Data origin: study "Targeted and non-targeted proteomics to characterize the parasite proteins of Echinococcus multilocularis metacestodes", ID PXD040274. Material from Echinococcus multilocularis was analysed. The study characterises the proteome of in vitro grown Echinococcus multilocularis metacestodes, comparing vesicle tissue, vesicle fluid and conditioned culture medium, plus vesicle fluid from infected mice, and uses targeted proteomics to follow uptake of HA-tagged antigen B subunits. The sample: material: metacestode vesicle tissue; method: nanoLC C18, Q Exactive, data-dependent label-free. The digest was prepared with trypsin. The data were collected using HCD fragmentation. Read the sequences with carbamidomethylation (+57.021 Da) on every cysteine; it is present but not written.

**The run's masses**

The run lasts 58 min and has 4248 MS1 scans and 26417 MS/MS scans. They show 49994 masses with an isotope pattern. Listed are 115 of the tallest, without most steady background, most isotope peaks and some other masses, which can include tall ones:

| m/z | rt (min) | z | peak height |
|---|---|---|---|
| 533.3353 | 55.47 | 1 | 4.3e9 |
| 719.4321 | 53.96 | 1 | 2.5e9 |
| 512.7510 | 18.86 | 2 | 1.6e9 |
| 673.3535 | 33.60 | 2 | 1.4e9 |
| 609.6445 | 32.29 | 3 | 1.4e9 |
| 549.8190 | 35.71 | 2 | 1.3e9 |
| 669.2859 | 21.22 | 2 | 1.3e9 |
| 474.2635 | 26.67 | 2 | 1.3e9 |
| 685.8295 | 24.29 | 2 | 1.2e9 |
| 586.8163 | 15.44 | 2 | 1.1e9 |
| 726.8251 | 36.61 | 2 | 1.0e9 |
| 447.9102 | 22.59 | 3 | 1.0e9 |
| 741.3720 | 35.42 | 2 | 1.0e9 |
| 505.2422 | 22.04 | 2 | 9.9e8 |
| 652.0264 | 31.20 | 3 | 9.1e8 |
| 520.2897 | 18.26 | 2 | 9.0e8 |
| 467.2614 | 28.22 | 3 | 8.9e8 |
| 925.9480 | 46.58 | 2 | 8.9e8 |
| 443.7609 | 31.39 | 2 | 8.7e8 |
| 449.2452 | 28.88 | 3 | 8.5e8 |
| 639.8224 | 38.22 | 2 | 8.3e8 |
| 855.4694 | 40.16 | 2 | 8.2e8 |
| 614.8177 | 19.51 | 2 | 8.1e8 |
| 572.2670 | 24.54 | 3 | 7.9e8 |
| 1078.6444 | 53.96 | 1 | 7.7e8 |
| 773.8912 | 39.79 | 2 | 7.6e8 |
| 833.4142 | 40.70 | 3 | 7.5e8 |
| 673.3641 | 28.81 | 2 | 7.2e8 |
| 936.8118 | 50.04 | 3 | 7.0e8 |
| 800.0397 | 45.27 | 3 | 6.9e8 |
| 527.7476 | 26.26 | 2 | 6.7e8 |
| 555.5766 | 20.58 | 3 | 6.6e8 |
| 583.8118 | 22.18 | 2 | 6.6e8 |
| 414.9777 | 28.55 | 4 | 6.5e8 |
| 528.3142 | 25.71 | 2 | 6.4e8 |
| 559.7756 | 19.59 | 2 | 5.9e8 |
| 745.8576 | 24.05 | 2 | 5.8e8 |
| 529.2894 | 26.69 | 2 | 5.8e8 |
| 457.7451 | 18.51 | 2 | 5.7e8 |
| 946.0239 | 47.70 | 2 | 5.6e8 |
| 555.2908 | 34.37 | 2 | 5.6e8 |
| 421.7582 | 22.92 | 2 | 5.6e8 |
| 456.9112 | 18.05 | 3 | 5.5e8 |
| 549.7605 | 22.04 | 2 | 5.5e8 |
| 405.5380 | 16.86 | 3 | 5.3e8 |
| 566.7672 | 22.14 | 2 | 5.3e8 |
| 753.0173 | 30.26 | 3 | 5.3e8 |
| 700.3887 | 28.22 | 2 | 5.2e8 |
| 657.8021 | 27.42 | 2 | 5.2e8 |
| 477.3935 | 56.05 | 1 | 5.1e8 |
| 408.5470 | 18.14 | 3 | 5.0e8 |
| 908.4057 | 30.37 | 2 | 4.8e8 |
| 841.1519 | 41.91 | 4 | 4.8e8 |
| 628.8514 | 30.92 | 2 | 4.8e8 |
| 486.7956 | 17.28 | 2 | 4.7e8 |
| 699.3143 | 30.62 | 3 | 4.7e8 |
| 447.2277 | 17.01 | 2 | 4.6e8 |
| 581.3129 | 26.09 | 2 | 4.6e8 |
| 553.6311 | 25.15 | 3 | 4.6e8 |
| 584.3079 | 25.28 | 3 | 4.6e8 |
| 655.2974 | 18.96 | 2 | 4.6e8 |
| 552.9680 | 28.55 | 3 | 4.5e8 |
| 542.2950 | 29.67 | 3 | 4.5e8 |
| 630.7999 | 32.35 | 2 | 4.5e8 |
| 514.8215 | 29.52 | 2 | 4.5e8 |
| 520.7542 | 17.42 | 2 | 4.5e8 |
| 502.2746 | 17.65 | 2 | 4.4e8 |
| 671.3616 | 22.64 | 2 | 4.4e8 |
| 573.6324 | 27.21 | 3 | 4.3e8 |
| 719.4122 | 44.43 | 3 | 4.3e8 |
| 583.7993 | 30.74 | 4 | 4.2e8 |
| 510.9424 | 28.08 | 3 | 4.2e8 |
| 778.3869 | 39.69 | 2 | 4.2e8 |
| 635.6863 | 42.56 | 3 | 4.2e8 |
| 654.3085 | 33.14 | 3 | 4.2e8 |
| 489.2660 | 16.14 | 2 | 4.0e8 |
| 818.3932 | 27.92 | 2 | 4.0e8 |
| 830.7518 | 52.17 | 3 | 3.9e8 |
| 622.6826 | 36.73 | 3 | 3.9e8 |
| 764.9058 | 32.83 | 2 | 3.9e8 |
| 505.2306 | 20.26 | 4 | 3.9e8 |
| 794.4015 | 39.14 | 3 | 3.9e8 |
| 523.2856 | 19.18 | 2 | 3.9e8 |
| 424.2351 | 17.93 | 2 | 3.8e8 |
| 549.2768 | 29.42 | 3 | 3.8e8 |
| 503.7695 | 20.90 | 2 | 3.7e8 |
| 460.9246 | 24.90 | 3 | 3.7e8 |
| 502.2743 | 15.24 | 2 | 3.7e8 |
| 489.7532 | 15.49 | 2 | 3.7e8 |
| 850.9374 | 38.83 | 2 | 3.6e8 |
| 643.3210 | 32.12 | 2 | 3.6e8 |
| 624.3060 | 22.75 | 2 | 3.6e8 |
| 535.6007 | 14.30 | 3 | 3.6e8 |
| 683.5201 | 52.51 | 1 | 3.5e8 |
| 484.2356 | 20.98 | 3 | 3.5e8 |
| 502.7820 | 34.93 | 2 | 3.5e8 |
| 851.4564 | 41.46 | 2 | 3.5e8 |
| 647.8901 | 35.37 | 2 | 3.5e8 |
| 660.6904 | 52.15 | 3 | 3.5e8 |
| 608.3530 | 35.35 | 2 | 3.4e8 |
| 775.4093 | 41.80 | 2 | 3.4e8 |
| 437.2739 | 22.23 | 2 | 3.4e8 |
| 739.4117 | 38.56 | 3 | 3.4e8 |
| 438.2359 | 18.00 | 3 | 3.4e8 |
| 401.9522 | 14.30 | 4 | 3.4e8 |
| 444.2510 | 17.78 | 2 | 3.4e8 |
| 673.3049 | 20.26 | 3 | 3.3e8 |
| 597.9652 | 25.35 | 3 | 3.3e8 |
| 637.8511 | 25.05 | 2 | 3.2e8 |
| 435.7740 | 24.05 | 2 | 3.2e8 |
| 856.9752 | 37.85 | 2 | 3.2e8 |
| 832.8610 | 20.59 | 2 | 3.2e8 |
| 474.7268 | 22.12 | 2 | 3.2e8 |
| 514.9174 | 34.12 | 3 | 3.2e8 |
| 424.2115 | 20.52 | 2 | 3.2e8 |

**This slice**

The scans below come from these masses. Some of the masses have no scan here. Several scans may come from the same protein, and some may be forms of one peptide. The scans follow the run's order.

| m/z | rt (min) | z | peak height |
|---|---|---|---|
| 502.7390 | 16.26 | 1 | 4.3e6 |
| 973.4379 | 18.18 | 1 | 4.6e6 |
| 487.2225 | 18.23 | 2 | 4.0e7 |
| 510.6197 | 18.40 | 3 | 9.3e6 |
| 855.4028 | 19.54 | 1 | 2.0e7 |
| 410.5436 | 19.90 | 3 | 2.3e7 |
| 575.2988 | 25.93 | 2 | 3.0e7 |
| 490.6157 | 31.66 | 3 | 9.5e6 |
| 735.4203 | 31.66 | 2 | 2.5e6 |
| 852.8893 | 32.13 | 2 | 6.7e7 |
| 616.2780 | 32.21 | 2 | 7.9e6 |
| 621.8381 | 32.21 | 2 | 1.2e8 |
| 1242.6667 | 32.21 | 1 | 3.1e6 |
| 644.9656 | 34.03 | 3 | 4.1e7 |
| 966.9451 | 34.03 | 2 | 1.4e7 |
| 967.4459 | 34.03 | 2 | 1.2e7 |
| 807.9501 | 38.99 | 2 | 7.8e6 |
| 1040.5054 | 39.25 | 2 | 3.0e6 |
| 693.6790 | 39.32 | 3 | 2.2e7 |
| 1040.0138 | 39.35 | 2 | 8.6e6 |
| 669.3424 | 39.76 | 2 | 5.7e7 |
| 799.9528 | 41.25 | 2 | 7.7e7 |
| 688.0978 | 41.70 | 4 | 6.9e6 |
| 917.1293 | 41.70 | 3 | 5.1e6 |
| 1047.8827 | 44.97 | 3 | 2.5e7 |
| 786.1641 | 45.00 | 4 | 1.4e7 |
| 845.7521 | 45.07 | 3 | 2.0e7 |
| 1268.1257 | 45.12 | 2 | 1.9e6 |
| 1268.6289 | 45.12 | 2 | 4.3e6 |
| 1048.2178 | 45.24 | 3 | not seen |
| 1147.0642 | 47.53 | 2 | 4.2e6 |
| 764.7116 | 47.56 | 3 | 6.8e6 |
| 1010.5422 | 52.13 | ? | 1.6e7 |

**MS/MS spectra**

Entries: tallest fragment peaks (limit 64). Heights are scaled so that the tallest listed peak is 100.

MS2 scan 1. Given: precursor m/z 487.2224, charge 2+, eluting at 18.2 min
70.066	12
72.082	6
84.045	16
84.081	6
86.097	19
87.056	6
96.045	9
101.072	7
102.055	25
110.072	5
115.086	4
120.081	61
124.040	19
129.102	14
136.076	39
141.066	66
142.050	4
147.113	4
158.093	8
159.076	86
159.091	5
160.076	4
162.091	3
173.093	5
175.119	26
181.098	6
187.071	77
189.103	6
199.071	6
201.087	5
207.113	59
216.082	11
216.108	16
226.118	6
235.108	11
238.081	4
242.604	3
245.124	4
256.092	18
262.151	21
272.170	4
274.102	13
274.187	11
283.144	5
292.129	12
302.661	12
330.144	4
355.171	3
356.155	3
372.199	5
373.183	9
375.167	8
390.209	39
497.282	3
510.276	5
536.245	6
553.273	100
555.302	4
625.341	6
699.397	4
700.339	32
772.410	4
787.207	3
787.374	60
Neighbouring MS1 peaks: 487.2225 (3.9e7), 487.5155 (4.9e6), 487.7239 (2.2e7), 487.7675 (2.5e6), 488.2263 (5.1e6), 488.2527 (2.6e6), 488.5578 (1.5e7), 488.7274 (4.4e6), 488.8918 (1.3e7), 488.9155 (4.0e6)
Rank 1: GESFYQSR - very high, 99%
Protein: arginine--tRNA ligase (EmuJ_000348100, A0A068XVN0)
Fragment matches:
- 84.045: imm E-H2O
- 101.072: imm Q
- 102.055: imm E
- 120.081: imm F
- 136.076: imm Y
- 158.093: y1-NH3
- 159.076: a2
- 175.119: y1
- 187.071: b2
- 207.113: internal-SF-CO
- 235.108: internal-SF
- 245.124: y2-NH3
- 256.092: b3-H2O
- 262.151: y2
- 274.102: b3
- 292.129: internal-YQ
- 372.199: y3-H2O
- 373.183: y3-NH3
- 390.209: y3
- 536.245: y4-NH3
- 553.273: y4
- 700.339: y5
- 787.374: y6

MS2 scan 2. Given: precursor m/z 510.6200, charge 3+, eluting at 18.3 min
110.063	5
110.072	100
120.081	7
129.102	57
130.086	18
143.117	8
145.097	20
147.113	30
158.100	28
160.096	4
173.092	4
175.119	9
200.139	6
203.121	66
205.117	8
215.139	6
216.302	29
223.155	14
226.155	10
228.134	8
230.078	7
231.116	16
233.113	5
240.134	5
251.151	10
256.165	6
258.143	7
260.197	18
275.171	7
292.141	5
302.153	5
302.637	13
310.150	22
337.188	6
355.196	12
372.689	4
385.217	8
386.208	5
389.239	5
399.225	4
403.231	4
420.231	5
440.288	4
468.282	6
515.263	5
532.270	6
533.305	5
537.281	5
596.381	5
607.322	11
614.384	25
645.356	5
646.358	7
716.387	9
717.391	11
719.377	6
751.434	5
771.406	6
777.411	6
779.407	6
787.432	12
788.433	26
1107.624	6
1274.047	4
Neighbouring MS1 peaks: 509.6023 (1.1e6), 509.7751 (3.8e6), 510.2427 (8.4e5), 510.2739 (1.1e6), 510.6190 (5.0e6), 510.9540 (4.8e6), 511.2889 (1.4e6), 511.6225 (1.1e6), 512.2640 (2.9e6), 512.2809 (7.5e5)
Rank 1: TAHINLEHPKELK - very high, 99%
Protein: arginine--tRNA ligase (EmuJ_000348100, A0A068XVN0)
Fragment matches:
- 110.072: imm H
- 129.102: y1-H2O
- 130.086: y1-NH3
- 145.097: a2
- 147.113: y1
- 173.092: b2
- 260.197: y2
- 292.141: b3-H2O
- 310.150: b3
- 337.188: internal-PKE-H2O
- 355.196: internal-PKE
- 389.239: y3
- 468.282: internal-PKEL
- 537.281: b5
- 596.381: y5-H2O
- 614.384: y5
- 751.434: y6
- 779.407: b7
- 1107.624: y9

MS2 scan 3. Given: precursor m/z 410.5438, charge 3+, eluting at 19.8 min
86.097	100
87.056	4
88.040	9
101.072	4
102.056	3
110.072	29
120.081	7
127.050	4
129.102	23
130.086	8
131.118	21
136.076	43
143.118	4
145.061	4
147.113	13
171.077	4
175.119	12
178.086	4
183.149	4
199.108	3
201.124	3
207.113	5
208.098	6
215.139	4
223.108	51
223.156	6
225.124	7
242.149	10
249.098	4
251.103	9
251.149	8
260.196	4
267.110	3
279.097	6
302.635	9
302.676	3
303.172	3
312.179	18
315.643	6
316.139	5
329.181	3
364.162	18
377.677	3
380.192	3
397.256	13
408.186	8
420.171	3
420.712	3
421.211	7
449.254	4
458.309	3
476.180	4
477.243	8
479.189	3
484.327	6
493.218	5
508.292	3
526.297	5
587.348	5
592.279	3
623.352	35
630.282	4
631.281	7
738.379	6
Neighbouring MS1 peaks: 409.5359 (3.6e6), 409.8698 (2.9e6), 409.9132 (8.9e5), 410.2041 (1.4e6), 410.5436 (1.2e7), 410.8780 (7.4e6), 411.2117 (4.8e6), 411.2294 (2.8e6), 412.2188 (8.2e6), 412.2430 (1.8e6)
Rank 1: LQSYDPEHIK - very high, 99%
Protein: arginine--tRNA ligase (EmuJ_000348100, A0A068XVN0)
Fragment matches:
- 86.097: imm L/I
- 88.040: imm D
- 101.072: imm Q
- 102.056: imm E
- 110.072: imm H
- 129.102: y1-H2O
- 130.086: y1-NH3
- 136.076: imm Y
- 147.113: y1
- 223.108: internal-SY-CO
- 223.156: internal-HI-CO
- 225.124: b2-NH3
- 242.149: b2
- 249.098: internal-EH-H2O
- 251.103: internal-SY
- 251.149: internal-HI
- 260.196: y2
- 267.110: internal-EH
- 279.097: internal-YD
- 303.172: y5-H2O++
- 312.179: y5++
- 329.181: b3
- 364.162: internal-PEH
- 380.192: internal-EHI
- 397.256: y3
- 477.243: internal-PEHI
- 479.189: internal-DPEH
- 508.292: y4-H2O
- 526.297: y4
- 623.352: y5
- 738.379: y6

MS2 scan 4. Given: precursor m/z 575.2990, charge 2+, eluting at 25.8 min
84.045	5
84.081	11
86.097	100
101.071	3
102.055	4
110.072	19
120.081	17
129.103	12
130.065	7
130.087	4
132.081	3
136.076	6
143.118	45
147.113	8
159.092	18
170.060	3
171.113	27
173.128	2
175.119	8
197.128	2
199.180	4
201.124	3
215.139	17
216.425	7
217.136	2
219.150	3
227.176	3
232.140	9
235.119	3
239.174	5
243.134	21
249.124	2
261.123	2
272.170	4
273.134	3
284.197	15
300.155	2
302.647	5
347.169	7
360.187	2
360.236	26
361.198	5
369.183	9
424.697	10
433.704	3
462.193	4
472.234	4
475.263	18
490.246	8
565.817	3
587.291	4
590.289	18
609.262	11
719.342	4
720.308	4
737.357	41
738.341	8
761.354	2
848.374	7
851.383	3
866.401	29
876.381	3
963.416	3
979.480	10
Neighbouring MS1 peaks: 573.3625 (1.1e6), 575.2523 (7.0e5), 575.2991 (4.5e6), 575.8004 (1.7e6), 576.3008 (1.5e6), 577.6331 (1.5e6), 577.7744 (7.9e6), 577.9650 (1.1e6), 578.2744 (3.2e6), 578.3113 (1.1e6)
Rank 1: GLLEFDDGRK - very high, 99%
Protein: arginine--tRNA ligase (EmuJ_000348100, A0A068XVN0)
Fragment matches:
- 84.045: imm E-H2O
- 84.081: imm K-NH3
- 86.097: imm L/I
- 102.055: imm E
- 120.081: imm F
- 129.103: y1-H2O
- 130.087: y1-NH3
- 143.118: a2
- 147.113: y1
- 171.113: b2
- 199.180: internal-LL-CO
- 215.139: internal-LE-CO
- 227.176: internal-LL
- 243.134: internal-LE
- 284.197: b3
- 360.236: y3
- 369.183: y6++
- 424.697: y7-H2O++
- 433.704: y7++
- 475.263: y4
- 490.246: y8++
- 590.289: y5
- 719.342: y6-H2O
- 737.357: y6
- 866.401: y7
- 979.480: y8

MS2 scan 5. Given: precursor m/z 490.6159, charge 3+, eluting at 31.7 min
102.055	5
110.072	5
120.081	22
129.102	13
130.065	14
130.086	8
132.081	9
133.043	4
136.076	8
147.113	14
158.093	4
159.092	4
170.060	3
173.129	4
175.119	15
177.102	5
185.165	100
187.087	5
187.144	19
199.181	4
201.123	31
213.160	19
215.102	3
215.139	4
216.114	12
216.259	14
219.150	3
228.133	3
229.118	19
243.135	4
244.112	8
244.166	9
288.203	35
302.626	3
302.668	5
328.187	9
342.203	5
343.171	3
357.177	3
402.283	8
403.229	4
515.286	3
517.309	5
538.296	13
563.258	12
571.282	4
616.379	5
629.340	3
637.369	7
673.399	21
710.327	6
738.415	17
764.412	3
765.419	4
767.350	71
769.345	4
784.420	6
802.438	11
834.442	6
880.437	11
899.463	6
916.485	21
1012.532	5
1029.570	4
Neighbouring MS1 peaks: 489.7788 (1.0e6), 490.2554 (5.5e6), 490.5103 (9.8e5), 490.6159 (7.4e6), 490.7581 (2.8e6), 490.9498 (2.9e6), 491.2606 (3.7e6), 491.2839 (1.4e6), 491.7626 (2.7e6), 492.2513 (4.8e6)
Rank 1: LVDLLNEGVDRVK - very high, 99%
Protein: arginine--tRNA ligase (EmuJ_000348100, A0A068XVN0)
Fragment matches:
- 102.055: imm E
- 129.102: y1-H2O
- 130.086: y1-NH3
- 147.113: y1
- 185.165: a2
- 213.160: b2
- 328.187: b3
- 342.203: internal-DLL
- 357.177: internal-LNE
- 402.283: y3
- 515.286: y9++
- 517.309: y4
- 616.379: y5
- 629.340: y11++
- 673.399: y6
- 802.438: y7
- 899.463: y8-NH3
- 916.485: y8
- 1029.570: y9

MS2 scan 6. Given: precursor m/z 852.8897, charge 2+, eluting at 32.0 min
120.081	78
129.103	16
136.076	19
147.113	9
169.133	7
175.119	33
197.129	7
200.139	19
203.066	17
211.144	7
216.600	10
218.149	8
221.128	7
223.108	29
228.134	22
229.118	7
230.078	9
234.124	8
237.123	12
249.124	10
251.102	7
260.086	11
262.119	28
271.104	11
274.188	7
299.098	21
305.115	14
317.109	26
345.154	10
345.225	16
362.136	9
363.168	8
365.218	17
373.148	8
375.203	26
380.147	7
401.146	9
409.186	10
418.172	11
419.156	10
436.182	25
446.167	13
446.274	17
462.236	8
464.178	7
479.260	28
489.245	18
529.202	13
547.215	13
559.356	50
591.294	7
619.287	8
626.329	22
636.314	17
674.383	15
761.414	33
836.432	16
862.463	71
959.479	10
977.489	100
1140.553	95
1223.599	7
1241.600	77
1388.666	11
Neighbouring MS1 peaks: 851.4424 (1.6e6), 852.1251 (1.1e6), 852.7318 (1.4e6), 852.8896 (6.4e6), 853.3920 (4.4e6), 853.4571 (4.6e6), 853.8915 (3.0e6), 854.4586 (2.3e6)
Rank 1: SDGGFTYDTSDLTAVR - very high, 99%
Protein: arginine--tRNA ligase (EmuJ_000348100, A0A068XVN0)
Fragment matches:
- 120.081: imm F
- 136.076: imm Y
- 175.119: y1
- 203.066: b2
- 221.128: internal-FT-CO
- 229.118: internal-DL
- 230.078: internal-DGG
- 249.124: internal-FT
- 260.086: b3
- 262.119: internal-GGF
- 274.188: y2
- 299.098: b4-H2O
- 317.109: b4
- 345.225: y3
- 362.136: internal-TYD-H2O
- 363.168: internal-GGFT
- 380.147: internal-TYD
- 436.182: a5
- 446.167: b5-H2O
- 446.274: y4
- 464.178: b5
- 489.245: y9++
- 547.215: b6-H2O
- 559.356: y5
- 674.383: y6
- 761.414: y7
- 862.463: y8
- 959.479: y9-H2O
- 977.489: y9
- 1140.553: y10
- 1223.599: y11-H2O
- 1241.600: y11
- 1388.666: y12

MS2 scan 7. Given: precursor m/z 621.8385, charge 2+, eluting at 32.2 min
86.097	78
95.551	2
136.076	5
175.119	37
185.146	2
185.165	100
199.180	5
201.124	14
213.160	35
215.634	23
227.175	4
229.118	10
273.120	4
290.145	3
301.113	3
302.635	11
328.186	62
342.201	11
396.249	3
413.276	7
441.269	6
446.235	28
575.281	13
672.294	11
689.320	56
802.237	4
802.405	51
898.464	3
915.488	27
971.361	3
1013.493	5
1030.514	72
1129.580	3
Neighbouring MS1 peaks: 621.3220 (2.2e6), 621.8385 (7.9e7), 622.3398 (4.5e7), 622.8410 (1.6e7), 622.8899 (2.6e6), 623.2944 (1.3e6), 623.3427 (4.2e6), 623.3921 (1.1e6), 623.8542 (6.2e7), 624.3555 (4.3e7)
Compared with scan 5, this peptide measures about 227.16 Da lighter. The peaks in common include that scan's b2 and b3. Moved by the same mass: scan 5's y3 to 175.119 (y1 here), y4 to 290.145 (y2 here), y6 to 446.235 (y4 here), y7 to 575.281 (y5 here), y8 to 689.320 (y6 here).
Rank 1: LVDLLNEGVDR - very high, 99%
Protein: arginine--tRNA ligase (EmuJ_000348100, A0A068XVN0)
Fragment matches:
- 86.097: imm L/I
- 175.119: y1
- 185.165: a2
- 199.180: internal-LL-CO
- 201.124: internal-DL-CO
- 213.160: b2
- 227.175: internal-LL
- 229.118: internal-DL
- 273.120: y2-NH3
- 290.145: y2
- 301.113: internal-NEG
- 328.186: b3
- 342.201: internal-DLL
- 413.276: a4
- 441.269: b4
- 446.235: y4
- 575.281: y5
- 672.294: y6-NH3
- 689.320: y6
- 802.405: y7
- 898.464: y8-NH3
- 915.488: y8
- 1013.493: y9-NH3
- 1030.514: y9
- 1129.580: y10

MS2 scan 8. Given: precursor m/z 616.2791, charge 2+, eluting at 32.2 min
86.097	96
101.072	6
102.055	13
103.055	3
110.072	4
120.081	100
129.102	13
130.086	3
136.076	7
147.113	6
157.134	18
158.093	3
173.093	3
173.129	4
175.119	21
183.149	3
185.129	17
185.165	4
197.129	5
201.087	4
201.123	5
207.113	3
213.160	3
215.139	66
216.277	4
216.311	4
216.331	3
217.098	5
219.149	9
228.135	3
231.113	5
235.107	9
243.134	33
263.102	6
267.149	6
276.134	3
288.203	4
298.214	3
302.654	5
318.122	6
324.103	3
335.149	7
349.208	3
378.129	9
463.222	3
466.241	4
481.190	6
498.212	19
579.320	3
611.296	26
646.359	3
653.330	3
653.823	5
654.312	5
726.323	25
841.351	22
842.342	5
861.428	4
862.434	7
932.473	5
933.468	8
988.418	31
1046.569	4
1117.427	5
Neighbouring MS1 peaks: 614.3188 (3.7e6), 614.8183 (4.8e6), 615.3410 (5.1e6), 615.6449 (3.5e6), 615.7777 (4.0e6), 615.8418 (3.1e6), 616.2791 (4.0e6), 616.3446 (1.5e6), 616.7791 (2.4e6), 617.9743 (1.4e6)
Rank 1: LEFDDIYCR with an M+1 precursor - very high, 99%
Protein: arginine--tRNA ligase (EmuJ_000348100, A0A068XVN0)
Fragment matches:
- 86.097: imm L/I
- 102.055: imm E
- 120.081: imm F
- 136.076: imm Y
- 158.093: y1-NH3
- 175.119: y1
- 215.139: a2
- 235.107: internal-FD-CO
- 243.134: b2
- 263.102: internal-FD
- 318.122: y2-NH3
- 324.103: internal-YC
- 335.149: y2
- 378.129: internal-FDD
- 481.190: y3-NH3
- 498.212: y3
- 611.296: y4
- 726.323: y5
- 841.351: y6
- 988.418: y7

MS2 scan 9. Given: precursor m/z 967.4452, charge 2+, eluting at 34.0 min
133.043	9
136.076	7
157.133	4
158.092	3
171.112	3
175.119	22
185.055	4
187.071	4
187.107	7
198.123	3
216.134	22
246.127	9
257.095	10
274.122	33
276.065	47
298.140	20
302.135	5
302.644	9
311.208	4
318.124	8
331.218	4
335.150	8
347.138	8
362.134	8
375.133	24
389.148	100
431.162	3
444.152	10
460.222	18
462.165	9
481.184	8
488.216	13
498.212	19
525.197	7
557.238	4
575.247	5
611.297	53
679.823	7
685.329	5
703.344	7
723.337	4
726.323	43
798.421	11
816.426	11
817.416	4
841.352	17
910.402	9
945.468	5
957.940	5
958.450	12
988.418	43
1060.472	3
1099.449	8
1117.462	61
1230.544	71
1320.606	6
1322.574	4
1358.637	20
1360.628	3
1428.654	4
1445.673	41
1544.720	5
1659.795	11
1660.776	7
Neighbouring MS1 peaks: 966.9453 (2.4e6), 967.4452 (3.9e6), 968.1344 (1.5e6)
Rank 1: ICDVSKLEFDDIYCR with an M+1 precursor - very high, 99%
Protein: arginine--tRNA ligase (EmuJ_000348100, A0A068XVN0)
Fragment matches:
- 133.043: imm C(cam)
- 136.076: imm Y
- 158.092: y1-NH3
- 175.119: y1
- 187.107: internal-VS
- 198.123: internal-SK-H2O
- 216.134: internal-SK
- 246.127: a2
- 274.122: b2
- 276.065: internal-CD
- 302.135: internal-DVS
- 318.124: y2-NH3
- 335.150: y2
- 375.133: internal-CDV
- 389.148: b3
- 460.222: a4
- 462.165: internal-CDVS
- 481.184: y3-NH3
- 488.216: b4
- 498.212: y3
- 557.238: b5-H2O
- 575.247: b5
- 611.297: y4
- 679.823: y10++
- 685.329: b6-H2O
- 703.344: b6
- 723.337: y11++
- 726.323: y5
- 798.421: b7-H2O
- 816.426: b7
- 841.352: y6
- 910.402: y14++
- 945.468: b8
- 957.940: prec-H2O++
- 958.450: prec-H2O++ isotope
- 988.418: y7
- 1099.449: y8-H2O
- 1117.462: y8
- 1230.544: y9
- 1358.637: y10
- 1428.654: y11-NH3
- 1445.673: y11

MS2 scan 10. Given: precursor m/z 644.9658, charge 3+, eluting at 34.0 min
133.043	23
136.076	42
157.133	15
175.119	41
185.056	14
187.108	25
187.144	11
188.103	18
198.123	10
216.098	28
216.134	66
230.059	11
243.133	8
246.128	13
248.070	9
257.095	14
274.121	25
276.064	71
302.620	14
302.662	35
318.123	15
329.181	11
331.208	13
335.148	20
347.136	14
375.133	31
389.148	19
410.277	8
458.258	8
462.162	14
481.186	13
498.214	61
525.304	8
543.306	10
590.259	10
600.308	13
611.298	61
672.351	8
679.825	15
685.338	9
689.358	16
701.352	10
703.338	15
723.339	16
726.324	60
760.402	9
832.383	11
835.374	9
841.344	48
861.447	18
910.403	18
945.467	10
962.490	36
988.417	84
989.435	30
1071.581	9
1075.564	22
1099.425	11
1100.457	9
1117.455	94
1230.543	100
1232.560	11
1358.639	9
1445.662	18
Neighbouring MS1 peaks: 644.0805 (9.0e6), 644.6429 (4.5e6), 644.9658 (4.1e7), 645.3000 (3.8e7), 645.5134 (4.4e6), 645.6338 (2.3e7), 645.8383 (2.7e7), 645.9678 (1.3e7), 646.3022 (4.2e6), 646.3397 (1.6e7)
Rank 1: ICDVSKLEFDDIYCR - very high, 99%
Protein: arginine--tRNA ligase (EmuJ_000348100, A0A068XVN0)
Fragment matches:
- 133.043: imm C(cam)
- 136.076: imm Y
- 175.119: y1
- 187.108: internal-VS
- 198.123: internal-SK-H2O
- 216.134: internal-SK
- 243.133: internal-LE
- 246.128: a2
- 248.070: internal-CD-CO
- 274.121: b2
- 276.064: internal-CD
- 318.123: y2-NH3
- 335.148: y2
- 375.133: internal-CDV
- 389.148: b3
- 458.258: internal-SKLE
- 462.162: internal-CDVS
- 481.186: y3-NH3
- 498.214: y3
- 611.298: y4
- 679.825: y10++
- 685.338: b6-H2O
- 703.338: b6
- 723.339: y11++
- 726.324: y5
- 841.344: y6
- 910.403: y14++
- 945.467: b8
- 988.417: y7
- 1117.455: y8
- 1230.543: y9
- 1358.639: y10
- 1445.662: y11
Likely co-fragmented peptide: NTLTTAWQDLK (2+, m/z 645.84): b2 216.098, b3 329.181, y5 689.358, y6 760.402, y7 861.447, y8 962.490

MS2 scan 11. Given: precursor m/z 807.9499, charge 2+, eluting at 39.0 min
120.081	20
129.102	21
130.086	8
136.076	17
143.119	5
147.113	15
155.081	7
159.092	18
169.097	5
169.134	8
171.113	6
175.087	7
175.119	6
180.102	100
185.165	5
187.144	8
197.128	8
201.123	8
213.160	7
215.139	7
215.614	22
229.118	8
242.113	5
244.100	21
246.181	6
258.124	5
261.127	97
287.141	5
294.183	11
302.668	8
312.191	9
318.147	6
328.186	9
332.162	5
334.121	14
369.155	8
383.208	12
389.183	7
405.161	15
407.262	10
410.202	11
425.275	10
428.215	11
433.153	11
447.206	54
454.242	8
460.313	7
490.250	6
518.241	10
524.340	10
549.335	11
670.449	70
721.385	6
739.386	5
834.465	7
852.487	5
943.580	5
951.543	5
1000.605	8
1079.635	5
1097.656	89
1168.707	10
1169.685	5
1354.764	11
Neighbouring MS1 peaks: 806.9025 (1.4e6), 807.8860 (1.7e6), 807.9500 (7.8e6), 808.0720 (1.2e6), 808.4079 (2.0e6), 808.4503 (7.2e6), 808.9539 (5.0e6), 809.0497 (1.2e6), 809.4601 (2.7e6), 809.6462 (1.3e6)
Rank 1: IM(+15.99)WAPGSSVPLTIVK - very high, 99%
Protein: arginine--tRNA ligase (EmuJ_000348100, A0A068XVN0)
Fragment matches:
- 129.102: y1-H2O
- 130.086: y1-NH3
- 147.113: y1
- 155.081: internal-PG
- 159.092: imm W
- 169.097: internal-AP
- 185.165: internal-IV-CO
- 187.144: internal-LT-CO
- 197.128: b2-CH4SO
- 213.160: internal-IV
- 215.139: internal-LT
- 242.113: internal-PGS
- 246.181: y2
- 258.124: internal-WA
- 261.127: b2
- 294.183: internal-PLT-H2O
- 312.191: internal-PLT
- 334.121: internal-M(+15.99)W
- 383.208: b3-CH4SO
- 405.161: internal-M(+15.99)WA
- 425.275: internal-PLTI
- 428.215: internal-PGSSV
- 447.206: b3
- 454.242: b4-CH4SO
- 460.313: y4
- 490.250: a4
- 518.241: b4
- 524.340: internal-PLTIV
- 549.335: y11++
- 670.449: y6
- 943.580: y9
- 1000.605: y10
- 1079.635: y11-H2O
- 1097.656: y11
- 1354.764: y13

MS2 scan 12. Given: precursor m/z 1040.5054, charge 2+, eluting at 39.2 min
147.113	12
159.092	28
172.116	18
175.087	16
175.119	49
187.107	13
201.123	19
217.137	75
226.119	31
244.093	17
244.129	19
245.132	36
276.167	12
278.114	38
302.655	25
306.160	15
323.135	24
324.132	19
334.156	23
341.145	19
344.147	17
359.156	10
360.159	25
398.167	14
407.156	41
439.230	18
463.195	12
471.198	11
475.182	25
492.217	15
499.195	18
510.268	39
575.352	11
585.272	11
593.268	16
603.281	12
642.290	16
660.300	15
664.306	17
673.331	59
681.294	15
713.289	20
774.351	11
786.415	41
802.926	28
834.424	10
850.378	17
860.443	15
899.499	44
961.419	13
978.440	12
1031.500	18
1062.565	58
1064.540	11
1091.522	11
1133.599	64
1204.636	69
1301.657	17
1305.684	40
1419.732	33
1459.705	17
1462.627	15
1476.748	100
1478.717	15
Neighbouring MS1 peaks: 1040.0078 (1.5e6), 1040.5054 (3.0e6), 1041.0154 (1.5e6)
Rank 1: MLDDKGNTAAYLLYAYTR with an M+1 precursor - high, 90%
Protein: arginine--tRNA ligase (EmuJ_000348100, A0A068XVN0)
Fragment matches:
- 175.119: y1
- 217.137: a2
- 244.129: internal-DK
- 245.132: b2
- 276.167: y2
- 344.147: internal-LDD
- 359.156: internal-DDK
- 360.159: b3
- 439.230: y3
- 475.182: b4
- 510.268: y4
- 585.272: b5-H2O
- 603.281: b5
- 642.290: b6-H2O
- 660.300: b6
- 673.331: y5
- 774.351: b7
- 786.415: y6
- 802.926: y14++
- 860.443: y15++
- 899.499: y7
- 1031.500: prec-NH3++
- 1062.565: y8
- 1133.599: y9
- 1204.636: y10
- 1305.684: y11
- 1419.732: y12
- 1476.748: y13

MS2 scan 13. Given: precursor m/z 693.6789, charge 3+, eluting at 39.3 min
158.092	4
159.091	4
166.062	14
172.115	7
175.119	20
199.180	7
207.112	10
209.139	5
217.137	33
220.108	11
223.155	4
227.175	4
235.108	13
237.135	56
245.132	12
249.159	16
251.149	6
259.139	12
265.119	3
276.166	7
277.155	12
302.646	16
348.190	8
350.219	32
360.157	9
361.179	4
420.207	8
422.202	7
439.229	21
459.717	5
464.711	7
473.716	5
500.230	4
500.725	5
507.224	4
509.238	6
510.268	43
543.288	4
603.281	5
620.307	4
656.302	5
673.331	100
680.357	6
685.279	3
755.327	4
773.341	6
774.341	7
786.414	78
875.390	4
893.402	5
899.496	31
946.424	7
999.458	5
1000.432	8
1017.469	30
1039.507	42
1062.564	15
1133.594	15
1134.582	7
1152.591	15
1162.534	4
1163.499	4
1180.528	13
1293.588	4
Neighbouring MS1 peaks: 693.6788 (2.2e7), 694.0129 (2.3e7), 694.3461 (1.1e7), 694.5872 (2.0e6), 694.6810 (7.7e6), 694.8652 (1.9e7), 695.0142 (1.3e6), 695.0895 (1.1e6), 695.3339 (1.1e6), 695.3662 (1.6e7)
Rank 1: MLDDKGNTAAYLLYAYTR - very high, 99%
Protein: arginine--tRNA ligase (EmuJ_000348100, A0A068XVN0)
Fragment matches:
- 158.092: y1-NH3
- 175.119: y1
- 199.180: internal-LL-CO
- 207.112: internal-AY-CO
- 217.137: a2
- 227.175: internal-LL
- 235.108: internal-AY
- 245.132: b2
- 249.159: internal-YL-CO
- 259.139: y2-NH3
- 265.119: internal-YT
- 276.166: y2
- 277.155: internal-YL
- 348.190: internal-AYL
- 360.157: b3
- 422.202: y3-NH3
- 439.229: y3
- 464.711: b9-H2O++
- 473.716: b9++
- 500.230: b10-H2O++
- 500.725: b10-NH3++
- 509.238: b10++
- 510.268: y4
- 603.281: b5
- 656.302: y5-NH3
- 673.331: y5
- 774.341: b7
- 786.414: y6
- 875.390: b8
- 899.496: y7
- 946.424: b9
- 999.458: b10-H2O
- 1000.432: b10-NH3
- 1017.469: b10
- 1062.564: y8
- 1133.594: y9
- 1162.534: b11-H2O
- 1163.499: b11-NH3
- 1180.528: b11

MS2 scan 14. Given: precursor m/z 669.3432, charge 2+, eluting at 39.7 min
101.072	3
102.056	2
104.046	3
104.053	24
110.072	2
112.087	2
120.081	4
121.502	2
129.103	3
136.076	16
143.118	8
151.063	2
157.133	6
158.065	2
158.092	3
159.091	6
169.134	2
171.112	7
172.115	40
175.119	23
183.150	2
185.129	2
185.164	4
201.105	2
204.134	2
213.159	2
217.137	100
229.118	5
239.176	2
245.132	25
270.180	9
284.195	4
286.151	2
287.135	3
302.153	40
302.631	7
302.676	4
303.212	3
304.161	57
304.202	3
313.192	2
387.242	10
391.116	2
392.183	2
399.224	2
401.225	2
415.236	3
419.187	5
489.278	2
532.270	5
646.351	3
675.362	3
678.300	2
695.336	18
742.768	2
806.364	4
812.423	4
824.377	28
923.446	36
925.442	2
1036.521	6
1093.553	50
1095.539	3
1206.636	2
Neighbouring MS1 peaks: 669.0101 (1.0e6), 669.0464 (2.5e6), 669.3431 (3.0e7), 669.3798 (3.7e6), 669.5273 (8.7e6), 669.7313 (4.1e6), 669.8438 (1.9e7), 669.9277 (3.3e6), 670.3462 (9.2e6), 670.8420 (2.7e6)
Rank 1: MIGLVEYLDER - very high, 99%
Protein: arginine--tRNA ligase (EmuJ_000348100, A0A068XVN0)
Fragment matches:
- 102.056: imm E
- 104.053: imm M
- 112.087: imm R-NH3
- 136.076: imm Y
- 143.118: internal-IG-CO
- 158.092: y1-NH3
- 171.112: internal-IG
- 175.119: y1
- 185.164: internal-LV-CO
- 213.159: internal-LV
- 217.137: a2
- 229.118: internal-VE
- 245.132: b2
- 270.180: internal-GLV
- 284.195: internal-IGL
- 286.151: y2-H2O
- 287.135: y2-NH3
- 302.153: b3
- 304.161: y2
- 387.242: a4
- 392.183: internal-VEY
- 399.224: internal-GLVE
- 415.236: b4
- 419.187: y3
- 532.270: y4
- 695.336: y5
- 806.364: y6-H2O
- 824.377: y6
- 923.446: y7
- 1036.521: y8
- 1093.553: y9
- 1206.636: y10

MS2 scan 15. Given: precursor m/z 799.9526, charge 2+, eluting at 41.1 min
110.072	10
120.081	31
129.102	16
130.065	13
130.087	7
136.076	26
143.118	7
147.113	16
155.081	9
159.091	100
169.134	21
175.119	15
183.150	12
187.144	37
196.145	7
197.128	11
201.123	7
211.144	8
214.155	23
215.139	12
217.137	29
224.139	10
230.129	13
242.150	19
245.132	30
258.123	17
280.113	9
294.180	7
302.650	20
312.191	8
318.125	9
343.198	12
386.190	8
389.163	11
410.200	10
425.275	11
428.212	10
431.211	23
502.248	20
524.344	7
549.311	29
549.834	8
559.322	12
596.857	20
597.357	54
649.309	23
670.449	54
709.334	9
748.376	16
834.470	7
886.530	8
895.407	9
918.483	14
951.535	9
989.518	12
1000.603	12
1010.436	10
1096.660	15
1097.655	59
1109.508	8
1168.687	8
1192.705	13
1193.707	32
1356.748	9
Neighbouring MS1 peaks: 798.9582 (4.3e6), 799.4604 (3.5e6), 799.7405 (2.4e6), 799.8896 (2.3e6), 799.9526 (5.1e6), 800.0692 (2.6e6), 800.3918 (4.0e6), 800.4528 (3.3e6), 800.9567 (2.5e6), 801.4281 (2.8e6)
Relative to scan 11, this peptide measures about 15.99 Da lighter. Recurring here: scan 11's y1, y6, y10 and y11. Moved by the same mass: scan 11's b2 to 245.132, b3 to 431.211, b4 to 502.248.
Rank 1: IMWAPGSSVPLTIVK - high, 90%
Protein: arginine--tRNA ligase (EmuJ_000348100, A0A068XVN0)
Fragment matches:
- 129.102: y1-H2O
- 130.087: y1-NH3
- 147.113: y1
- 159.091: imm W
- 217.137: a2
- 245.132: b2
- 312.191: internal-PLT
- 389.163: internal-MWA
- 425.275: internal-PLTI
- 428.212: internal-PGSSV
- 431.211: b3
- 502.248: b4
- 524.344: internal-PLTIV
- 670.449: y6
- 1000.603: y10
- 1097.655: y11
- 1168.687: y12
Likely co-fragmented peptide: TIQFVDWCPTGFK (2+, m/z 799.89): b2 215.139, y2 294.180, b3 343.198, y6 709.334, y7 895.407, y8 1010.436, y9 1109.508

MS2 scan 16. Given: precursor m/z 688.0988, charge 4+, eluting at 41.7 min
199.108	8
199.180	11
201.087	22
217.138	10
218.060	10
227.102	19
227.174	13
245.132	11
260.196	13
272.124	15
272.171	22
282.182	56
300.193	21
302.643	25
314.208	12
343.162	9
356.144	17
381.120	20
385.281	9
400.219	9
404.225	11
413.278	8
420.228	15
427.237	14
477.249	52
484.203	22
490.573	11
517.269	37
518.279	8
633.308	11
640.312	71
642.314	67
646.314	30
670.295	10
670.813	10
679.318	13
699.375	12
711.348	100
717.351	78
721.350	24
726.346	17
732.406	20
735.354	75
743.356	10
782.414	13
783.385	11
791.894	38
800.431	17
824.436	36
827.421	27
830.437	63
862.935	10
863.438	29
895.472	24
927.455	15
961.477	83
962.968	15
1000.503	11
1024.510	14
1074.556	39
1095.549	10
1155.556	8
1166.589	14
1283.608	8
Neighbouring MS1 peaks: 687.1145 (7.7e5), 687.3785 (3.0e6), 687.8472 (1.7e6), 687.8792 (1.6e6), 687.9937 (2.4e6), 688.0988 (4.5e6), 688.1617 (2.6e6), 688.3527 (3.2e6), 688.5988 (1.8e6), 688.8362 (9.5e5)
Rank 1: GRDKELTPEEQWIAAEAIAYGCIK with an M+1 precursor - very high, 99%
Protein: arginine--tRNA ligase (EmuJ_000348100, A0A068XVN0)
Fragment matches:
- 199.108: internal-TP
- 201.087: internal-AE
- 218.060: internal-GC
- 227.102: internal-PE
- 260.196: y2
- 272.124: internal-AAE
- 343.162: internal-AAEA
- 356.144: internal-PEE
- 381.120: internal-YGC
- 420.228: y3
- 477.249: y4
- 484.203: internal-PEEQ
- 490.573: b12+++
- 633.308: b11-H2O++
- 640.312: y5
- 642.314: b11++
- 699.375: b6
- 711.348: y6
- 726.346: b12-H2O++
- 735.354: b12++
- 782.414: b7-H2O
- 791.894: b13++
- 800.431: b7
- 824.436: y7
- 827.421: b14++
- 862.935: b15++
- 863.438: b15++ isotope
- 895.472: y8
- 927.455: b16++
- 962.968: b17++
- 1024.510: y9
- 1095.549: y10
- 1155.556: b10
- 1166.589: y11
- 1283.608: b11

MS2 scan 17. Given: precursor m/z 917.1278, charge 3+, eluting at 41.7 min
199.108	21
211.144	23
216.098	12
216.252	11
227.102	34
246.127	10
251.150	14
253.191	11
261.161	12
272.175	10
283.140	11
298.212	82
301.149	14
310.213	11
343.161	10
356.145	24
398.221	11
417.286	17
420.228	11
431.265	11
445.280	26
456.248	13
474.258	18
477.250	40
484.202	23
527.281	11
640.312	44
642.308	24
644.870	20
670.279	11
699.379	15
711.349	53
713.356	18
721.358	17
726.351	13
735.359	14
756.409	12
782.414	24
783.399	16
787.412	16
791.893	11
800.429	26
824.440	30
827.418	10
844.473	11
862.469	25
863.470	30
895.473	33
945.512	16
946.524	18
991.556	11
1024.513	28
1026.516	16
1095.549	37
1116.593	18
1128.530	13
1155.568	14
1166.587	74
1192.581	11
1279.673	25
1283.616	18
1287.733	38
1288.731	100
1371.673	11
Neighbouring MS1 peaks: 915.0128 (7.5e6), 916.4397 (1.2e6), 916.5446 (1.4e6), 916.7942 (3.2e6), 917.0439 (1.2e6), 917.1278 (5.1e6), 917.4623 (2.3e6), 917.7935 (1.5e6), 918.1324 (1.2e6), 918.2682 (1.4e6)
Rank 1: GRDKELTPEEQWIAAEAIAYGCIK with an M+1 precursor - very high, 99%
Protein: arginine--tRNA ligase (EmuJ_000348100, A0A068XVN0)
Fragment matches:
- 199.108: internal-TP
- 227.102: internal-PE
- 343.161: internal-AAEA
- 356.145: internal-PEE
- 420.228: y3
- 477.250: y4
- 484.202: internal-PEEQ
- 640.312: y5
- 642.308: b11++
- 670.279: internal-PEEQW
- 699.379: b6
- 711.349: y6
- 726.351: b12-H2O++
- 735.359: b12++
- 782.414: b7-H2O
- 783.399: b7-NH3
- 791.893: b13++
- 800.429: b7
- 824.440: y7
- 827.418: b14++
- 895.473: y8
- 1024.513: y9
- 1026.516: b9
- 1095.549: y10
- 1155.568: b10
- 1166.587: y11
- 1279.673: y12
- 1283.616: b11

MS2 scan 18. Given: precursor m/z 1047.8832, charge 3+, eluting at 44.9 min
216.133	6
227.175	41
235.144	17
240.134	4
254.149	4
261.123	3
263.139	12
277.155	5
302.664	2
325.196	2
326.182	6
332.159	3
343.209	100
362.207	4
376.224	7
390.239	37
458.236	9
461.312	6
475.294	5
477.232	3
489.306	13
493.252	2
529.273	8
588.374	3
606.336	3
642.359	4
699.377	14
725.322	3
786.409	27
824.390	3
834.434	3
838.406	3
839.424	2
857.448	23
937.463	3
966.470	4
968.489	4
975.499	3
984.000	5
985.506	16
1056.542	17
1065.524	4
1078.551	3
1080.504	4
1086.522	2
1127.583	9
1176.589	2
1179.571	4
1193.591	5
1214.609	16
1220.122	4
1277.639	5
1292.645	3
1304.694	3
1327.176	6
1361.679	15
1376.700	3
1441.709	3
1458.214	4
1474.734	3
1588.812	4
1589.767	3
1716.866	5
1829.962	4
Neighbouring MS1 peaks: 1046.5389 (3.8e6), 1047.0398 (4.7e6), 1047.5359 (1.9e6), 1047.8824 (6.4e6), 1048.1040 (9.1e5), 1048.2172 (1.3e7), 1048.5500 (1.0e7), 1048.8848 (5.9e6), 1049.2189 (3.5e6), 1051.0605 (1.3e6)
Rank 1: IIYVVDSGQSLHLQNIFSAAQASGLADPAR - very high, 99%
Protein: arginine--tRNA ligase (EmuJ_000348100, A0A068XVN0)
Fragment matches:
- 227.175: b2
- 235.144: internal-YV-CO
- 263.139: internal-YV
- 277.155: internal-IY
- 325.196: y3-H2O
- 326.182: y3-NH3
- 343.209: y3
- 362.207: internal-YVV
- 376.224: internal-IYV
- 390.239: b3
- 458.236: y4
- 461.312: a4
- 475.294: internal-IYVV
- 477.232: internal-YVVD
- 489.306: b4
- 493.252: y10++
- 529.273: y5
- 588.374: b5
- 642.359: y6
- 699.377: y7
- 786.409: y8
- 834.434: b15++
- 857.448: y9
- 968.489: y10-NH3
- 984.000: y19++
- 985.506: y10
- 1056.542: y11
- 1127.583: y12
- 1214.609: y13
- 1220.122: y24++
- 1277.639: y25++
- 1327.176: y26++
- 1361.679: y14
- 1376.700: y27++
- 1588.812: y16
- 1716.866: y17
- 1829.962: y18

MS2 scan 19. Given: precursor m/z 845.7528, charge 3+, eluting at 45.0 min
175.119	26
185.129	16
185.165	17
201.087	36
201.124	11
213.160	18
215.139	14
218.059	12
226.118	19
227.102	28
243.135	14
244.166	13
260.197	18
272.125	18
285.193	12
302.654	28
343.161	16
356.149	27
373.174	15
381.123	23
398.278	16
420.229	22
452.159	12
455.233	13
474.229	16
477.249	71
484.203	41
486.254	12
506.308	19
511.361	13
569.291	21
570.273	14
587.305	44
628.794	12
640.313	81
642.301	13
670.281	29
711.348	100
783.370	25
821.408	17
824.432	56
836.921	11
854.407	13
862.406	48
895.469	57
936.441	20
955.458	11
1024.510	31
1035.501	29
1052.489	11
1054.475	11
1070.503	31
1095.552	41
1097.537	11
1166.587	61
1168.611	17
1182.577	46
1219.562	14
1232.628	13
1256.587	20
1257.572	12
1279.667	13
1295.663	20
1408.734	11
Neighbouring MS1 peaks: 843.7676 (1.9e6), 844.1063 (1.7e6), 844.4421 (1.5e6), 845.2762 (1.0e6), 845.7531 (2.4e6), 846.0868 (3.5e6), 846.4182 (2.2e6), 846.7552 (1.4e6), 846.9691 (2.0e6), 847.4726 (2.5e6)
Rank 1: DKELTPEEQWIAAEAIAYGCIK - very high, 99%
Protein: arginine--tRNA ligase (EmuJ_000348100, A0A068XVN0)
Fragment matches:
- 185.129: internal-IA
- 201.087: internal-AE
- 215.139: internal-LT
- 218.059: internal-GC
- 226.118: b2-H2O
- 227.102: b2-NH3
- 243.135: internal-EL
- 260.197: y2
- 272.125: internal-AAE
- 343.161: internal-AAEA
- 356.149: b3-NH3
- 373.174: b3
- 381.123: internal-YGC
- 420.229: y3
- 452.159: internal-AYGC
- 477.249: y4
- 484.203: internal-PEEQ
- 486.254: b4
- 569.291: b5-H2O
- 570.273: b5-NH3
- 587.305: b5
- 628.794: b10++
- 640.313: y5
- 670.281: internal-PEEQW
- 711.348: y6
- 783.370: internal-PEEQWI
- 824.432: y7
- 895.469: y8
- 1024.510: y9
- 1052.489: b9-H2O
- 1070.503: b9
- 1095.552: y10
- 1166.587: y11
- 1256.587: b10
- 1279.667: y12

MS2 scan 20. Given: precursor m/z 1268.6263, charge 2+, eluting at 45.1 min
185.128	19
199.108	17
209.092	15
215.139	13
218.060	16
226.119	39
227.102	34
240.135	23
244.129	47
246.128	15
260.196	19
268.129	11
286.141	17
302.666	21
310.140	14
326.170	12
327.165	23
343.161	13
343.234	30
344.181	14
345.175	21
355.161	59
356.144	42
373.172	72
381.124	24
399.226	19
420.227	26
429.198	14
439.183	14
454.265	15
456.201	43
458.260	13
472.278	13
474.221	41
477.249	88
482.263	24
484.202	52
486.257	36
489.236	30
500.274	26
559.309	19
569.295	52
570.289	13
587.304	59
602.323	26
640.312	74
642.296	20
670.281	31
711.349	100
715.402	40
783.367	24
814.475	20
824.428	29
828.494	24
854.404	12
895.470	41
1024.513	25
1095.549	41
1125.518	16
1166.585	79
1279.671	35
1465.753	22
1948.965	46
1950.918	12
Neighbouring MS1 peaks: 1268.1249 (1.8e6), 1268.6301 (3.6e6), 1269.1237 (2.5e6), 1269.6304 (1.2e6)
Rank 1: DKELTPEEQWIAAEAIAYGCIK with an M+1 precursor - very high, 99%
Protein: arginine--tRNA ligase (EmuJ_000348100, A0A068XVN0)
Fragment matches:
- 185.128: internal-IA
- 199.108: internal-TP
- 215.139: internal-LT
- 218.060: internal-GC
- 226.119: b2-H2O
- 227.102: b2-NH3
- 244.129: b2
- 260.196: y2
- 326.170: internal-ELT-H2O
- 343.161: internal-AAEA
- 344.181: internal-ELT
- 345.175: a3
- 355.161: b3-H2O
- 356.144: b3-NH3
- 373.172: b3
- 381.124: internal-YGC
- 420.227: y3
- 458.260: a4
- 472.278: internal-KELT
- 477.249: y4
- 484.202: internal-PEEQ
- 486.257: b4
- 559.309: a5
- 569.295: b5-H2O
- 587.304: b5
- 640.312: y5
- 670.281: internal-PEEQW
- 711.349: y6
- 783.367: internal-PEEQWI
- 824.428: y7
- 895.470: y8
- 1024.513: y9
- 1095.549: y10
- 1166.585: y11
- 1279.671: y12
- 1465.753: y13

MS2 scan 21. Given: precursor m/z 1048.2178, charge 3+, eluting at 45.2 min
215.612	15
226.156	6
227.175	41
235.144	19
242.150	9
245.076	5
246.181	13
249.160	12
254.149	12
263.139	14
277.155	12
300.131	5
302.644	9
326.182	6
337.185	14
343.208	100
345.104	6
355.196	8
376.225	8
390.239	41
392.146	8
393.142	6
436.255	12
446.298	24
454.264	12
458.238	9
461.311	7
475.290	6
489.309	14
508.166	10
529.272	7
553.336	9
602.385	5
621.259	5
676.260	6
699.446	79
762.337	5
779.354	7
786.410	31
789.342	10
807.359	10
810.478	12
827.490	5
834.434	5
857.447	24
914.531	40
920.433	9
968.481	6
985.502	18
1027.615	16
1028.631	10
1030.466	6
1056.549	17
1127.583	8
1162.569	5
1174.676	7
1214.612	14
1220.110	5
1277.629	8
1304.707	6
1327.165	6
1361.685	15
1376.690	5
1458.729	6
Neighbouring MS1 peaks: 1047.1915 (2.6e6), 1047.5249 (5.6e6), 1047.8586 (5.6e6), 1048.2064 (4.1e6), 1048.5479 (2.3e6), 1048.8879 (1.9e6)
Rank 1: IIYVVDSGQSLHLQNIFSAAQASGLADPAR with an M+1 precursor - very high, 99%
Protein: arginine--tRNA ligase (EmuJ_000348100, A0A068XVN0)
Fragment matches:
- 227.175: b2
- 235.144: internal-YV-CO
- 242.150: internal-LQ
- 249.160: internal-IY-CO
- 263.139: internal-YV
- 277.155: internal-IY
- 326.182: y3-NH3
- 343.208: y3
- 376.225: internal-IYV
- 390.239: b3
- 458.238: y4
- 461.311: a4
- 475.290: internal-IYVV
- 489.309: b4
- 529.272: y5
- 786.410: y8
- 834.434: b15++
- 857.447: y9
- 968.481: y10-NH3
- 985.502: y10
- 1056.549: y11
- 1127.583: y12
- 1214.612: y13
- 1220.110: y24++
- 1277.629: y25++
- 1327.165: y26++
- 1361.685: y14
- 1376.690: y27++

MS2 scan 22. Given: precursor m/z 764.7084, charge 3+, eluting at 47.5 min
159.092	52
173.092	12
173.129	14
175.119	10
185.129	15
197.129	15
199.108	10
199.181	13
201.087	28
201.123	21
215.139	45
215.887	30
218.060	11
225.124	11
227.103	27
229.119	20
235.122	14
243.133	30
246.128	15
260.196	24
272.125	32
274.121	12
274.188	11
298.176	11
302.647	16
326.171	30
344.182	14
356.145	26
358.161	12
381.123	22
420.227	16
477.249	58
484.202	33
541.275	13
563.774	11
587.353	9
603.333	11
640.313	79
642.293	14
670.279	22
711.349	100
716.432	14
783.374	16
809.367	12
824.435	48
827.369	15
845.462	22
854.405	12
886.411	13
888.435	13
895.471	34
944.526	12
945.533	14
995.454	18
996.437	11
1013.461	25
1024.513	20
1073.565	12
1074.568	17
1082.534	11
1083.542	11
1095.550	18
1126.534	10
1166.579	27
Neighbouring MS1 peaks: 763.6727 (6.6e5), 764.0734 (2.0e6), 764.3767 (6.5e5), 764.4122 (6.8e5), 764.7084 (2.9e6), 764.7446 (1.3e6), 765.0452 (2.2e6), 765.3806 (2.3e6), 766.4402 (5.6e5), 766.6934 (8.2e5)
Compared with scan 19, this peptide measures about 243.13 Da lighter. Shared peaks include that scan's y4, y5, y6, y7, y8, y9, y10 and y11. Shifted by that mass: that scan's b9 to 827.369 (b7 here), b10 to 1013.461 (b8 here).
Rank 1: ELTPEEQWIAAEAIAYGCIK - high, 90%
Protein: arginine--tRNA ligase (EmuJ_000348100, A0A068XVN0)
Fragment matches:
- 159.092: imm W
- 173.092: internal-AE-CO
- 185.129: internal-IA
- 199.108: internal-TP
- 201.087: internal-AE
- 215.139: a2
- 218.060: internal-GC
- 225.124: b2-H2O
- 227.103: internal-PE
- 243.133: b2
- 246.128: internal-CI-CO
- 260.196: y2
- 272.125: internal-AAE
- 274.121: internal-CI
- 326.171: b3-H2O
- 344.182: b3
- 356.145: internal-PEE
- 381.123: internal-YGC
- 420.227: y3
- 477.249: y4
- 484.202: internal-PEEQ
- 640.313: y5
- 670.279: internal-PEEQW
- 711.349: y6
- 809.367: b7-H2O
- 824.435: y7
- 827.369: b7
- 895.471: y8
- 995.454: b8-H2O
- 996.437: b8-NH3
- 1013.461: b8
- 1024.513: y9
- 1095.550: y10
- 1126.534: b9
- 1166.579: y11
Likely co-fragmented peptide: QTIPHYYLTVEVELDEVLK (3+, m/z 763.74): y5 603.333, y7 845.462, y8 944.526, y9 1073.565

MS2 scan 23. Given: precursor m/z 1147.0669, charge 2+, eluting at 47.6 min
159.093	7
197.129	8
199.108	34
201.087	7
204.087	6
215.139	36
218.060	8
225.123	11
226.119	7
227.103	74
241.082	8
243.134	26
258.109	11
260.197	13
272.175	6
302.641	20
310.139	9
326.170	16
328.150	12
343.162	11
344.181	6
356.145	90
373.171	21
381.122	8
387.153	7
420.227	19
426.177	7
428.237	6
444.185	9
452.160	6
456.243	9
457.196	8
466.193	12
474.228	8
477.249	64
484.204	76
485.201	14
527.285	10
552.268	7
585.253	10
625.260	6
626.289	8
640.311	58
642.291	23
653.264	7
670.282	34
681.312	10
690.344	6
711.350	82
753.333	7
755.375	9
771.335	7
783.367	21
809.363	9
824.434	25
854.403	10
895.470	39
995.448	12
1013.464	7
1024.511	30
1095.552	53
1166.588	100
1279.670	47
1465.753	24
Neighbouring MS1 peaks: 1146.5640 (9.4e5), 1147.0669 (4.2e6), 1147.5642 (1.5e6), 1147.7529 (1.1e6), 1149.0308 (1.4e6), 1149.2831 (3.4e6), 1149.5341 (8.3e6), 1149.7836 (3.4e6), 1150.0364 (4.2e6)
Rank 1: ELTPEEQWIAAEAIAYGCIK with an M+1 precursor - very high, 99%
Protein: arginine--tRNA ligase (EmuJ_000348100, A0A068XVN0)
Fragment matches:
- 159.093: imm W
- 199.108: internal-TP
- 201.087: internal-AE
- 215.139: a2
- 218.060: internal-GC
- 225.123: b2-H2O
- 227.103: internal-PE
- 243.134: b2
- 258.109: internal-EQ
- 260.197: y2
- 310.139: internal-TPE-H2O
- 326.170: b3-H2O
- 328.150: internal-TPE
- 343.162: internal-AAEA
- 344.181: b3
- 356.145: internal-PEE
- 381.122: internal-YGC
- 387.153: internal-EEQ
- 420.227: y3
- 426.177: internal-EQW-H2O
- 444.185: internal-EQW
- 452.160: internal-AYGC
- 457.196: internal-TPEE
- 477.249: y4
- 484.204: internal-PEEQ
- 552.268: b5-H2O
- 640.311: y5
- 670.282: internal-PEEQW
- 681.312: b6-H2O
- 711.350: y6
- 783.367: internal-PEEQWI
- 809.363: b7-H2O
- 824.434: y7
- 895.470: y8
- 995.448: b8-H2O
- 1013.464: b8
- 1024.511: y9
- 1095.552: y10
- 1166.588: y11
- 1279.670: y12
- 1465.753: y13

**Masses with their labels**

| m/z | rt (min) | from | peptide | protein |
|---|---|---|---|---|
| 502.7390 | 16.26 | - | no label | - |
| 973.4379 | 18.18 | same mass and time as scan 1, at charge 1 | GESFYQSR | arginine--tRNA ligase (A0A068XVN0) |
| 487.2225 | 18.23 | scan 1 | GESFYQSR | arginine--tRNA ligase (A0A068XVN0) |
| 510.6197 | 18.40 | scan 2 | TAHINLEHPKELK | arginine--tRNA ligase (A0A068XVN0) |
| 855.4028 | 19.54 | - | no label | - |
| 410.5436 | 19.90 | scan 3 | LQSYDPEHIK | arginine--tRNA ligase (A0A068XVN0) |
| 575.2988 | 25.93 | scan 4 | GLLEFDDGRK | arginine--tRNA ligase (A0A068XVN0) |
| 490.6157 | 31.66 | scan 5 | LVDLLNEGVDRVK | arginine--tRNA ligase (A0A068XVN0) |
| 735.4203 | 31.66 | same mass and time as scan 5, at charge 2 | LVDLLNEGVDRVK | arginine--tRNA ligase (A0A068XVN0) |
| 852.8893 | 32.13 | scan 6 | SDGGFTYDTSDLTAVR | arginine--tRNA ligase (A0A068XVN0) |
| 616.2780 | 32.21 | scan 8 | LEFDDIYCR with an M+1 precursor | arginine--tRNA ligase (A0A068XVN0) |
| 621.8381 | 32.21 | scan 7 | LVDLLNEGVDR | arginine--tRNA ligase (A0A068XVN0) |
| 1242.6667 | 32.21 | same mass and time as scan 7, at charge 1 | LVDLLNEGVDR | arginine--tRNA ligase (A0A068XVN0) |
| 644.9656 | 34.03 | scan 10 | ICDVSKLEFDDIYCR | arginine--tRNA ligase (A0A068XVN0) |
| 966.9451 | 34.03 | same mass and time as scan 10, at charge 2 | ICDVSKLEFDDIYCR | arginine--tRNA ligase (A0A068XVN0) |
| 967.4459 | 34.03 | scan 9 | ICDVSKLEFDDIYCR with an M+1 precursor | arginine--tRNA ligase (A0A068XVN0) |
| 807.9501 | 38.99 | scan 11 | IM(+15.99)WAPGSSVPLTIVK | arginine--tRNA ligase (A0A068XVN0) |
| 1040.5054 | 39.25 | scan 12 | MLDDKGNTAAYLLYAYTR with an M+1 precursor | arginine--tRNA ligase (A0A068XVN0) |
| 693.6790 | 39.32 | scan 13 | MLDDKGNTAAYLLYAYTR | arginine--tRNA ligase (A0A068XVN0) |
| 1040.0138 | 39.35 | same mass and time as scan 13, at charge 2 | MLDDKGNTAAYLLYAYTR | arginine--tRNA ligase (A0A068XVN0) |
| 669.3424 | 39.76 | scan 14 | MIGLVEYLDER | arginine--tRNA ligase (A0A068XVN0) |
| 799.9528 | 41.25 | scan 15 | IMWAPGSSVPLTIVK | arginine--tRNA ligase (A0A068XVN0) |
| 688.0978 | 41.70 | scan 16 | GRDKELTPEEQWIAAEAIAYGCIK with an M+1 precursor | arginine--tRNA ligase (A0A068XVN0) |
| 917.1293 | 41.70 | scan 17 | GRDKELTPEEQWIAAEAIAYGCIK with an M+1 precursor | arginine--tRNA ligase (A0A068XVN0) |
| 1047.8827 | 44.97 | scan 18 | IIYVVDSGQSLHLQNIFSAAQASGLADPAR | arginine--tRNA ligase (A0A068XVN0) |
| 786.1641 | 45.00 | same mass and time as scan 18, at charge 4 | IIYVVDSGQSLHLQNIFSAAQASGLADPAR | arginine--tRNA ligase (A0A068XVN0) |
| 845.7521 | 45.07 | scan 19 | DKELTPEEQWIAAEAIAYGCIK | arginine--tRNA ligase (A0A068XVN0) |
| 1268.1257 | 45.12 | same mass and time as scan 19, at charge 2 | DKELTPEEQWIAAEAIAYGCIK | arginine--tRNA ligase (A0A068XVN0) |
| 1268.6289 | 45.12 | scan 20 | DKELTPEEQWIAAEAIAYGCIK with an M+1 precursor | arginine--tRNA ligase (A0A068XVN0) |
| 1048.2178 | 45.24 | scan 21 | IIYVVDSGQSLHLQNIFSAAQASGLADPAR with an M+1 precursor | arginine--tRNA ligase (A0A068XVN0) |
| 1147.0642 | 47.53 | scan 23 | ELTPEEQWIAAEAIAYGCIK with an M+1 precursor | arginine--tRNA ligase (A0A068XVN0) |
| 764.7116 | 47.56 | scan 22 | ELTPEEQWIAAEAIAYGCIK | arginine--tRNA ligase (A0A068XVN0) |
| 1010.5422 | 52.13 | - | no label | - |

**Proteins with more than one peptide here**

- Scans 1, 2, 3, 4, 5, 6, 7, 8, 9, 10, 11, 12, 13, 14, 15, 16, 17, 18, 19, 20, 21, 22 and 23: 16 peptides of arginine--tRNA ligase (EmuJ_000348100, A0A068XVN0). These scans cover residues 298-307, 312-326, 336-395, 406-435, 464-476, 483-506, 525-542 and 563-575 of its 660 residues.